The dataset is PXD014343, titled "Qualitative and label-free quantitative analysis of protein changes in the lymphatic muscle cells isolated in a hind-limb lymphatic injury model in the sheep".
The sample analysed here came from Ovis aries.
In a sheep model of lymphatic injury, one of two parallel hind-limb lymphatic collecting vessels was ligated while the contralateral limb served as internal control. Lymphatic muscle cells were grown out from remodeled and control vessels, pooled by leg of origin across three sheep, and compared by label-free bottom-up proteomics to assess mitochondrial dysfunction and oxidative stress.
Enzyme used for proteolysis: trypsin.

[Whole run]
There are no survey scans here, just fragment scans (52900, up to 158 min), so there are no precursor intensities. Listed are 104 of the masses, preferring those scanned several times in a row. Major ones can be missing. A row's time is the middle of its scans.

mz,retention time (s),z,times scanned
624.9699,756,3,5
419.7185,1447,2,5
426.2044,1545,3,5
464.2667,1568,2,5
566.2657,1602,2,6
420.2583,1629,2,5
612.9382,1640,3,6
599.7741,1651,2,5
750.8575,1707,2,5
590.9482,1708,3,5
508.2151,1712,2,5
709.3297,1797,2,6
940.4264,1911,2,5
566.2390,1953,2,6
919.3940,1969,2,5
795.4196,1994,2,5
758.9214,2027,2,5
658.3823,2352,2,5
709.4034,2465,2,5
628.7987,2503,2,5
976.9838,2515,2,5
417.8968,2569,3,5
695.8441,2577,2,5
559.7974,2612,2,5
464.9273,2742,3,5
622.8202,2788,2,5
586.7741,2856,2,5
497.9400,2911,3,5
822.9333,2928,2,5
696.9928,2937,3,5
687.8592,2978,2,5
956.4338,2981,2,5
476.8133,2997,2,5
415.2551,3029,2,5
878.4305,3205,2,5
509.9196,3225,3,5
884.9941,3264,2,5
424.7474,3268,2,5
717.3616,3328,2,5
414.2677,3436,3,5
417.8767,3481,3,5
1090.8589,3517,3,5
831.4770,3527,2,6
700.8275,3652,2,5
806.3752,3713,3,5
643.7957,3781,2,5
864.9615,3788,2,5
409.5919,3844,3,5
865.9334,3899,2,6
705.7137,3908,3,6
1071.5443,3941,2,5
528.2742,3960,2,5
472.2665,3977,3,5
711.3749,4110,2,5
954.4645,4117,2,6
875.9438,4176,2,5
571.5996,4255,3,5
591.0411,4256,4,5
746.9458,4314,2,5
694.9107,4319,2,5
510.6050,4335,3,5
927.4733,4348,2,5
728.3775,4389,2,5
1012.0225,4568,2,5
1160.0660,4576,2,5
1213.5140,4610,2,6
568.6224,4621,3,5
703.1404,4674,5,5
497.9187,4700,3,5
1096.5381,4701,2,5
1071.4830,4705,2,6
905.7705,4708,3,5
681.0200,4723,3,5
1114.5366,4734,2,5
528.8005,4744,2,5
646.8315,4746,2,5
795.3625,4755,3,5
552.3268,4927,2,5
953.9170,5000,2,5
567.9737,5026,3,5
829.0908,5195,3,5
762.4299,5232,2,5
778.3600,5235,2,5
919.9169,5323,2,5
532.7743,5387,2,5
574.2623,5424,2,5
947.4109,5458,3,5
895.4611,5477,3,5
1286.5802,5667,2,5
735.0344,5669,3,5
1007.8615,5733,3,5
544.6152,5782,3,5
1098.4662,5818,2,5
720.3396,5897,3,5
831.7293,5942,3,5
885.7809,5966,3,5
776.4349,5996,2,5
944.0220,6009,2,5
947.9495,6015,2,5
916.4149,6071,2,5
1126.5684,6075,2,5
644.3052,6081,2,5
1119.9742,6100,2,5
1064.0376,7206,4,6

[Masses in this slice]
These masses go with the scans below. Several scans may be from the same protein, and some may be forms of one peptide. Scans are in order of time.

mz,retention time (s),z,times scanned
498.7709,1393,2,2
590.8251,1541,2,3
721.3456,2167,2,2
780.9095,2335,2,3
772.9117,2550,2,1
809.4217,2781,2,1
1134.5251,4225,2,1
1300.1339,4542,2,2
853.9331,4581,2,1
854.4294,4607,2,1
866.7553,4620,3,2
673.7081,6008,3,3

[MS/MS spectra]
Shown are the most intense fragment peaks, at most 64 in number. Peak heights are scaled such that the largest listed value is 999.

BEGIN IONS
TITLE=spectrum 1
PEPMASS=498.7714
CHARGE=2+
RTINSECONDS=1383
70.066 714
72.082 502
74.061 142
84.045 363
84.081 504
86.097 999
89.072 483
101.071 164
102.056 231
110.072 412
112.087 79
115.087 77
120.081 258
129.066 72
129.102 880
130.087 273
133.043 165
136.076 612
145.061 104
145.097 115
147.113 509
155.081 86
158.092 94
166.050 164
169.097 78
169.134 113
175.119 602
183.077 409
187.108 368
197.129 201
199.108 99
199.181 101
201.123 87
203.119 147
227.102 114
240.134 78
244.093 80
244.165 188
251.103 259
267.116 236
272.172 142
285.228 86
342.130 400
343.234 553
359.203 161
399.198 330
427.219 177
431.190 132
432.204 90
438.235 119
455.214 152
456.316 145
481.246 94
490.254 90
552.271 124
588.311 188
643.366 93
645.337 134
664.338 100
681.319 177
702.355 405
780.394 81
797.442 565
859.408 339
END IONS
Hits:
#1 AQPEDIPVK, probability 99%
Source protein: Collagen type I alpha 2 chain (COL1A2, A0AC11C1N4)
Matched peaks: 70.066 = Imm-P, 72.082 = Imm-V, 84.045 = Imm-E-H2O, 84.081 = Imm-K-NH3, 86.097 = Imm-L/I, 101.071 = Imm-Q, 102.056 = Imm-E, 129.102 = y1-H2O, 130.087 = y1-NH3, 147.113 = y1, 183.077 = b2-NH3, 342.130 = internal PED, 343.234 = y3, 455.214 = internal PEDI, 456.316 = y4, 490.254 = parent-NH3++, 797.442 = y7

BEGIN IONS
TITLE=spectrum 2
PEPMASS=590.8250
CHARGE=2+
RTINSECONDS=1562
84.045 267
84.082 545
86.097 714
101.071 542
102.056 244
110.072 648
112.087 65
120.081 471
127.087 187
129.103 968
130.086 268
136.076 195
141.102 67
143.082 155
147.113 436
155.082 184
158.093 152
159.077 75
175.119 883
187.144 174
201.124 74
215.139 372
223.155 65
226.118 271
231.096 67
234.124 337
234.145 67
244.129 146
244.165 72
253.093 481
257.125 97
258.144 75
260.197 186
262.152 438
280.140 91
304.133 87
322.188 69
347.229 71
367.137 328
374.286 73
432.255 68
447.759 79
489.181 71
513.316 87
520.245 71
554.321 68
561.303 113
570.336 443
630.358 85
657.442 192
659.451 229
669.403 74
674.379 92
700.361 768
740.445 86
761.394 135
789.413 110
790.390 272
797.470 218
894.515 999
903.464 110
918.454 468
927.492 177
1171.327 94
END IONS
Hits:
#1 TGQPGAVGPAGIR, probability 99%
Source protein: Collagen type I alpha 2 chain (COL1A2, A0AC11C1N4)
Matched peaks: 84.045 = Imm-Q-NH3, 86.097 = Imm-L/I, 101.071 = Imm-Q, 112.087 = Imm-R-NH3, 158.093 = y1-NH3, 159.077 = b2, 175.119 = y1, 226.118 = internal PGA, 447.759 = y10++, 513.316 = y5, 570.336 = y6, 669.403 = y7, 740.445 = y8, 797.470 = y9, 894.515 = y10

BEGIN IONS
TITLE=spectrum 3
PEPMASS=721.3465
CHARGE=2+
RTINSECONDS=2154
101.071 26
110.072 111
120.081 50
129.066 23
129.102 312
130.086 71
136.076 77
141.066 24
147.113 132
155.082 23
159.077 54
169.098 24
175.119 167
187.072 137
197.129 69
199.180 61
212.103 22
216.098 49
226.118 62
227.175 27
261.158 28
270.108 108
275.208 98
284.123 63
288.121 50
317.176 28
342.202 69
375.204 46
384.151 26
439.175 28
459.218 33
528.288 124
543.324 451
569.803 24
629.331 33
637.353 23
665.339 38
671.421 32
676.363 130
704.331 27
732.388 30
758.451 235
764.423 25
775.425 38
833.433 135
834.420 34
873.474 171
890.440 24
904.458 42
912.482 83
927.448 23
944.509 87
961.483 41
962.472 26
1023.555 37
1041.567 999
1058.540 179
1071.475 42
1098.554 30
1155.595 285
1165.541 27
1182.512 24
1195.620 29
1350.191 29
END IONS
Hits:
#1 GDGGPPGATGFPGAAGR, probability 99%
Source protein: Collagen type I alpha 2 chain (COL1A2, A0AC11C1N4)
Matched peaks: 120.081 = Imm-F, 175.119 = y1, 384.151 = b5, 528.288 = y6, 732.388 = y8, 833.433 = y9, 904.458 = y10, 961.483 = y11, 1058.540 = y12, 1155.595 = y13

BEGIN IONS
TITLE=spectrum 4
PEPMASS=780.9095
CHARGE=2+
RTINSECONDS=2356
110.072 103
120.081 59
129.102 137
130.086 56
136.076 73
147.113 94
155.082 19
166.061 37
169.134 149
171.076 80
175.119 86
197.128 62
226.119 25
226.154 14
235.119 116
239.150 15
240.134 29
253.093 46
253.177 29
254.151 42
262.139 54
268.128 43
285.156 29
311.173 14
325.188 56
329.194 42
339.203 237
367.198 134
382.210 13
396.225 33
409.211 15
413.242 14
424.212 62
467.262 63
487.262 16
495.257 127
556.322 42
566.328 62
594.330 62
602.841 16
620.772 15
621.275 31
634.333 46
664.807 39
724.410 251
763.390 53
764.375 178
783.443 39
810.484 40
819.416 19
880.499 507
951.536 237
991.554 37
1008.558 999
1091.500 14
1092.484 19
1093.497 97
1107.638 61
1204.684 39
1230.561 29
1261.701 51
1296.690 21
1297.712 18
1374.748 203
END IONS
Hits:
#1 GEP[Oxidation]GPVGAVGPAGAVGPR, probability 90%
Source protein: Collagen type I alpha 2 chain (COL1A2, A0AC11C1N4)
Matched peaks: 155.082 = internal GP, 169.134 = internal PV-CO, 171.076 = internal P[Oxidation]G, 175.119 = y1, 197.128 = internal PV, 226.119 = internal GPA, 254.151 = internal GPV, 268.128 = internal P[Oxidation]GP, 285.156 = internal GAVG, 311.173 = internal GPVG, 325.188 = internal PVGA, 329.194 = y3, 367.198 = internal P[Oxidation]GPV, 396.225 = internal PAGAV, 495.257 = internal P[Oxidation]GPVGA, 556.322 = y6, 594.330 = y14-NH3++, 602.841 = y14++, 724.410 = y8, 880.499 = y10, 951.536 = y11, 1008.558 = y12, 1204.684 = y14, 1261.701 = y15, 1374.748 = y16

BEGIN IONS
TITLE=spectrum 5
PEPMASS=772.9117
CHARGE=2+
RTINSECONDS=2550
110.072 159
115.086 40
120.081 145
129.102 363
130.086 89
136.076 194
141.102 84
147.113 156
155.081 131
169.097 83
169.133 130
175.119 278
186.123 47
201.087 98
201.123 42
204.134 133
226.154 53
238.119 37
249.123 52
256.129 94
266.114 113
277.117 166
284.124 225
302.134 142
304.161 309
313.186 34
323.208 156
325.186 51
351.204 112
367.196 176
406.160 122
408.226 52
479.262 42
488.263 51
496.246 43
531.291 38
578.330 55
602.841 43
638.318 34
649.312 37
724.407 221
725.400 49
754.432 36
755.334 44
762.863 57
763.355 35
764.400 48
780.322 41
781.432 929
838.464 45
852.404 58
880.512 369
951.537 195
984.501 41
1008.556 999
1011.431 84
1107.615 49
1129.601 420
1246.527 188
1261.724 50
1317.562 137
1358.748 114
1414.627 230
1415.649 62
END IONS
Relative to scan 4, the neutral mass is about 16.00 Da lighter. Recurring here: scan 4's y1, y8, y10, y11, y12 and y14++. Shifted by that mass: that scan's y16 to 1358.748.
Hits:
#1 GEPGPVGAVGPAGAVGPR, probability 99%
Source protein: Collagen type I alpha 2 chain (COL1A2, A0AC11C1N4)
Matched peaks: 141.102 = internal PA-CO, 155.081 = internal PG, 169.097 = internal PA, 175.119 = y1, 256.129 = a3, 266.114 = b3-H2O, 284.124 = b3, 325.186 = internal PVGA, 351.204 = internal PGPV, 408.226 = internal PGPVG, 479.262 = internal PGPVGA, 602.841 = y14++, 724.407 = y8, 764.400 = b9, 781.432 = y9, 880.512 = y10, 951.537 = y11, 1008.556 = y12, 1107.615 = y13, 1358.748 = y16

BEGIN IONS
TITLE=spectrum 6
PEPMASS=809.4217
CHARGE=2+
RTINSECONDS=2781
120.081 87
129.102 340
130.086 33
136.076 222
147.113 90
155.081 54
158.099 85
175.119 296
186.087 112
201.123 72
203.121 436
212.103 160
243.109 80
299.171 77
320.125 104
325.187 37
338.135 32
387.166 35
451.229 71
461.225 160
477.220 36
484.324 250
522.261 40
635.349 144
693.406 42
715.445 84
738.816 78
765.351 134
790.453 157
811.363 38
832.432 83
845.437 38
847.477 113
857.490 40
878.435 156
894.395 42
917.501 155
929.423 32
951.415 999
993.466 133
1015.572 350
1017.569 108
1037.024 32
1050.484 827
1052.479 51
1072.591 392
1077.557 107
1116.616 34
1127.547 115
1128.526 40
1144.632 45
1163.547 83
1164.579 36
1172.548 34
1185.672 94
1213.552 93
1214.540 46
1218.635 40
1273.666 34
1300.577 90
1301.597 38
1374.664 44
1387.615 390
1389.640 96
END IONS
Hits:
#1 GSTGEIGPAGPPGPPGLR at M+1, probability 85%
Source protein: Collagen type I alpha 2 chain (COL1A2, A0AC11C1N4)
Matched peaks: 175.119 = y1, 693.406 = y7, 790.453 = y8, 847.477 = y9, 1015.572 = y11, 1072.591 = y12, 1185.672 = y13

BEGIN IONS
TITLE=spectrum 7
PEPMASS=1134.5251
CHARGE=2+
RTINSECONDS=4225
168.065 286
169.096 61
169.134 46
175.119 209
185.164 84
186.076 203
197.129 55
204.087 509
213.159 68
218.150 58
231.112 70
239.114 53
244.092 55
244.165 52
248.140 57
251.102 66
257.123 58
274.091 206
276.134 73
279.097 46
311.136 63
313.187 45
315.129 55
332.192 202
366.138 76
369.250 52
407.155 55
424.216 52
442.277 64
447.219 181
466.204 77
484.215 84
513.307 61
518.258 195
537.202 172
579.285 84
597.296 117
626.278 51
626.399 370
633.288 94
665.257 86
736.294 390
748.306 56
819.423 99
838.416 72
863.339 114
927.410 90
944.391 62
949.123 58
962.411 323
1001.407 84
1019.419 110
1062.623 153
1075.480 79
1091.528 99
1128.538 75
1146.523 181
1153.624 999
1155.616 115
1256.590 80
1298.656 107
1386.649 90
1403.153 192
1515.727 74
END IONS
Hits:
#1 QFYDQALQQAIVDDDAN[Deamidated]NAK, probability 98%
Source protein: Tetraspanin (JEQ12_011370, A0A835ZU82)
Matched peaks: 218.150 = y2, 248.140 = a2, 276.134 = b2, 313.187 = internal QAL, 315.129 = internal DQA, 332.192 = y3, 407.155 = internal YDQ, 447.219 = y4, 518.258 = y5, 537.202 = b4-NH3, 633.288 = y6, 665.257 = b5-NH3, 736.294 = b6-NH3, 748.306 = y7, 863.339 = y8, 944.391 = y9-H2O, 962.411 = y9, 1075.480 = y10, 1146.523 = y11, 1256.590 = y12-H2O, 1515.727 = y14

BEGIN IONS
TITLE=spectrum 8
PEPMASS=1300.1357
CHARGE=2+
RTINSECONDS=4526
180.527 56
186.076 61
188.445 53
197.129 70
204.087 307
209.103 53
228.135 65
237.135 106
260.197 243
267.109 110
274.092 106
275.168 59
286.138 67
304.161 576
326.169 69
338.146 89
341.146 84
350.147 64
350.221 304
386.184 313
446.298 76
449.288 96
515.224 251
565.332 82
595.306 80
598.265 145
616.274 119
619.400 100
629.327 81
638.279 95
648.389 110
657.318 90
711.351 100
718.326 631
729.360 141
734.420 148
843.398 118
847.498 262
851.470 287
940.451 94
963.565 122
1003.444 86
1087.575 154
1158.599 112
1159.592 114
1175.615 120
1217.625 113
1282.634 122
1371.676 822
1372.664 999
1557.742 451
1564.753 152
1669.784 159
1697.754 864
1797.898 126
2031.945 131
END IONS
Hits:
#1 TFHETLNC[Carbamidomethyl]C[Carbamidomethyl]GSNTLTTLTTSVLK at M+1, probability 90%
Source protein: Tetraspanin (JEQ12_011370, A0A835ZU82)
Matched peaks: 260.197 = y2, 386.184 = b3, 446.298 = y4, 515.224 = b4, 598.265 = b5-H2O, 616.274 = b5, 648.389 = y6, 711.351 = b6-H2O, 729.360 = b6, 843.398 = b7, 963.565 = y9, 1003.444 = b8

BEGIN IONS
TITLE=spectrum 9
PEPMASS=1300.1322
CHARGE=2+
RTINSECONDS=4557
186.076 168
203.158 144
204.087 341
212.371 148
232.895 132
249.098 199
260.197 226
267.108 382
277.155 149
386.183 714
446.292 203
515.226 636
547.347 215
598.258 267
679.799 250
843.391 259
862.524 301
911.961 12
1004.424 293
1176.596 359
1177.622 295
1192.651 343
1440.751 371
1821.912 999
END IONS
Hits:
#1 TFHETLNC[Carbamidomethyl]C[Carbamidomethyl]GSNTLTTLTTSVLK at M+1, probability 90%
Source protein: Tetraspanin (JEQ12_011370, A0A835ZU82)
Matched peaks: 260.197 = y2, 386.183 = b3, 446.292 = y4, 515.226 = b4, 547.347 = y5, 598.258 = b5-H2O, 843.391 = b7, 862.524 = y8

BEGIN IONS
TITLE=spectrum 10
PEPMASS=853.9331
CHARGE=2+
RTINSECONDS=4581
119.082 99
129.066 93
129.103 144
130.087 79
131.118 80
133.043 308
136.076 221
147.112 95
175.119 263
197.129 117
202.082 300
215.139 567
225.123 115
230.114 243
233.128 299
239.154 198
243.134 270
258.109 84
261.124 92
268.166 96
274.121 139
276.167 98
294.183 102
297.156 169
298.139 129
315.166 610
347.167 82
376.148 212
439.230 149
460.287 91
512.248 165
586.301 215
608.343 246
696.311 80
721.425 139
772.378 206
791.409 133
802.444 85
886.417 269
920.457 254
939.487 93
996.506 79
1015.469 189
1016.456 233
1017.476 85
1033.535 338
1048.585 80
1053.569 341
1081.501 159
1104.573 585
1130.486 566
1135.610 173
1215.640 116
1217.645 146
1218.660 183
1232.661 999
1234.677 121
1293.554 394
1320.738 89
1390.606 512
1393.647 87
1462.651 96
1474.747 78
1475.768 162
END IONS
Hits:
#1 NSLC[Carbamidomethyl]PSGGNVISNLFK, probability 99%
Source protein: Tetraspanin (JEQ12_011370, A0A835ZU82)
Matched peaks: 129.103 = y1-H2O, 130.087 = y1-NH3, 133.043 = Imm-C(cam), 147.112 = y1, 202.082 = b2, 294.183 = y2, 297.156 = b3-H2O, 298.139 = b3-NH3, 315.166 = b3, 512.248 = internal PSGGNV, 608.343 = y5, 721.425 = y6, 1048.585 = y10, 1081.501 = b11-H2O, 1135.610 = y11, 1215.640 = y12-NH3, 1232.661 = y12
Apparently also in the isolation window: ELAPYDENWFYTR [z=2] - 175.119 = y1, 243.134 = b2, 276.167 = y2, 439.230 = y3, 586.301 = y4, 772.378 = y5, 886.417 = y6, 1015.469 = y7, 1130.486 = y8, 1293.554 = y9, 1390.606 = y10

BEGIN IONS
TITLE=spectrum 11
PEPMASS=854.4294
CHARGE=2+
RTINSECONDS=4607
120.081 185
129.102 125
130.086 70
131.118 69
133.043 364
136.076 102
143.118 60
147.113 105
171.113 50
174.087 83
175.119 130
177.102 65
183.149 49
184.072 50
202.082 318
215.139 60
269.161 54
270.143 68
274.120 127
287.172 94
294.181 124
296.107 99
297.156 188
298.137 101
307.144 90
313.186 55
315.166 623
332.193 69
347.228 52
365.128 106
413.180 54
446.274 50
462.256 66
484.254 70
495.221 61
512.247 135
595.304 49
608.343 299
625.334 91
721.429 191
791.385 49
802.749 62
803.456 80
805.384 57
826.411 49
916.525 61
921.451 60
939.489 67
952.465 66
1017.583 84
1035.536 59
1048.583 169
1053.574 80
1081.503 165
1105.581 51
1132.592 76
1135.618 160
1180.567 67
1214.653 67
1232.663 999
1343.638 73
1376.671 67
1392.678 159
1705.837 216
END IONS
Hits:
#1 NSLC[Carbamidomethyl]PSGGNVISNLFK at M+1, probability 99%
Source protein: Tetraspanin (JEQ12_011370, A0A835ZU82)
Matched peaks: 120.081 = Imm-F, 129.102 = y1-H2O, 130.086 = y1-NH3, 133.043 = Imm-C(cam), 147.113 = y1, 174.087 = a2, 184.072 = b2-H2O, 202.082 = b2, 274.120 = internal LC[Carbamidomethyl], 287.172 = a3, 294.181 = y2, 297.156 = b3-H2O, 298.137 = b3-NH3, 315.166 = b3, 413.180 = internal PSGGN, 512.247 = internal PSGGNV, 608.343 = y5, 721.429 = y6, 803.456 = y7-NH3, 916.525 = y8-H2O, 1048.583 = y10, 1081.503 = b11-H2O, 1135.618 = y11, 1214.653 = y12-H2O, 1232.663 = y12, 1392.678 = y13

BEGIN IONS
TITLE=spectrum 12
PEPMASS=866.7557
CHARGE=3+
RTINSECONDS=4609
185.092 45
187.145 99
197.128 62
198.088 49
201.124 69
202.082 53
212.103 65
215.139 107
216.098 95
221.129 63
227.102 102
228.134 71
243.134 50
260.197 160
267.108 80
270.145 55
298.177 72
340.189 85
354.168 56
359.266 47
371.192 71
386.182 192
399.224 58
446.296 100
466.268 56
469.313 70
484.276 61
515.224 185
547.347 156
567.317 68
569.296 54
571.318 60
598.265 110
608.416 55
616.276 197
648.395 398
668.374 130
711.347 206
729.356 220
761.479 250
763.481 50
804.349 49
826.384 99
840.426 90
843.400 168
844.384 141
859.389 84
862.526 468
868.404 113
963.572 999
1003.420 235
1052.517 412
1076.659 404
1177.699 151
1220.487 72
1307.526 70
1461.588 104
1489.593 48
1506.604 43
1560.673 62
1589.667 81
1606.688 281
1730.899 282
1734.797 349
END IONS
Hits:
#1 TFHETLNC[Carbamidomethyl]C[Carbamidomethyl]GSNTLTTLTTSVLK, probability 99%
Source protein: Tetraspanin (JEQ12_011370, A0A835ZU82)
Matched peaks: 198.088 = internal NT-H2O, 202.082 = internal SN, 215.139 = y4-NH3++, 216.098 = internal NT, 221.129 = a2, 228.134 = internal LN, 260.197 = y2, 267.108 = internal HE, 359.266 = y3, 386.182 = b3, 446.296 = y4, 515.224 = b4, 547.347 = y5, 598.265 = b5-H2O, 616.276 = b5, 648.395 = y6, 711.347 = b6-H2O, 729.356 = b6, 761.479 = y7, 826.384 = b7-NH3, 843.400 = b7, 862.526 = y8, 963.572 = y9, 1003.420 = b8, 1076.659 = y10, 1177.699 = y11, 1220.487 = b10, 1307.526 = b11

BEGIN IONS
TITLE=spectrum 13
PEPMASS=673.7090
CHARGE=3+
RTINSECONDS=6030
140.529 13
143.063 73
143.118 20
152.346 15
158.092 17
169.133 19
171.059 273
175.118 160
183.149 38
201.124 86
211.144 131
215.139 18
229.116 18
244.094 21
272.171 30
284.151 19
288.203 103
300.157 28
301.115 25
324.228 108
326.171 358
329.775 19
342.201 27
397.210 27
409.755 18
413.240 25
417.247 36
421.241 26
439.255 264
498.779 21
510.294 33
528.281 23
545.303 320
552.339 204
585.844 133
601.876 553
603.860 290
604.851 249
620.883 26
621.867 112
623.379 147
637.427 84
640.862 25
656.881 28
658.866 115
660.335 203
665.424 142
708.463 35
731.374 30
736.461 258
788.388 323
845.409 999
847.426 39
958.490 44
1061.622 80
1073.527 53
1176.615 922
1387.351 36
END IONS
Hits:
#1 LPILDIAPLDIGGADQEIR, probability 98%
Source protein: Collagen type I alpha 2 chain (COL1A2, A0AC11C1N4)
Matched peaks: 158.092 = y1-NH3, 175.118 = y1, 183.149 = a2, 201.124 = internal LD-CO, 211.144 = b2, 229.116 = internal LD, 244.094 = internal DQ, 288.203 = y2, 300.157 = internal DIA, 301.115 = internal GGAD, 324.228 = b3, 326.171 = internal PLD, 342.201 = internal ILD, 397.210 = internal DIAP, 413.240 = internal LDIA, 417.247 = y3, 439.255 = internal PILD, 528.281 = y4-NH3, 545.303 = y4, 552.339 = b5, 623.379 = internal PILDIA, 637.427 = a6, 660.335 = y5, 665.424 = b6, 708.463 = a7, 731.374 = y6, 736.461 = b7, 788.388 = y7, 845.409 = y8, 958.490 = y9, 1061.622 = b10, 1073.527 = y10

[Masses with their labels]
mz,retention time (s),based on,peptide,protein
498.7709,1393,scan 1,AQPEDIPVK,COL1A2
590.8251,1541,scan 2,TGQPGAVGPAGIR,COL1A2
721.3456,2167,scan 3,GDGGPPGATGFPGAAGR,COL1A2
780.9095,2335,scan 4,GEP[Oxidation]GPVGAVGPAGAVGPR,COL1A2
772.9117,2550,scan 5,GEPGPVGAVGPAGAVGPR,COL1A2
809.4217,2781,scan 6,GSTGEIGPAGPPGPPGLR at M+1,COL1A2
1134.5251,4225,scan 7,QFYDQALQQAIVDDDAN[Deamidated]NAK,Tetraspanin (A0A835ZU82)
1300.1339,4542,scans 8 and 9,TFHETLNC[Carbamidomethyl]C[Carbamidomethyl]GSNTLTTLTTSVLK at M+1,Tetraspanin (A0A835ZU82)
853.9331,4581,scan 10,NSLC[Carbamidomethyl]PSGGNVISNLFK,Tetraspanin (A0A835ZU82)
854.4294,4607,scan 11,NSLC[Carbamidomethyl]PSGGNVISNLFK at M+1,Tetraspanin (A0A835ZU82)
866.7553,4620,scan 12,TFHETLNC[Carbamidomethyl]C[Carbamidomethyl]GSNTLTTLTTSVLK,Tetraspanin (A0A835ZU82)
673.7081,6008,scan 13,LPILDIAPLDIGGADQEIR,COL1A2

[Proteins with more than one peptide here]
- Scans 1, 2, 3, 4, 5, 6 and 13: 6 peptides of Collagen type I alpha 2 chain (COL1A2, A0AC11C1N4). These scans cover residues 380-397, 776-792, 977-994, 1066-1078, 1204-1212 and 1337-1355 of its 1364 residues.
- Scans 7, 8, 9, 10, 11 and 12: 3 peptides of Tetraspanin (JEQ12_011370, A0A835ZU82). These scans cover residues 125-144 and 149-187 of its 587 residues.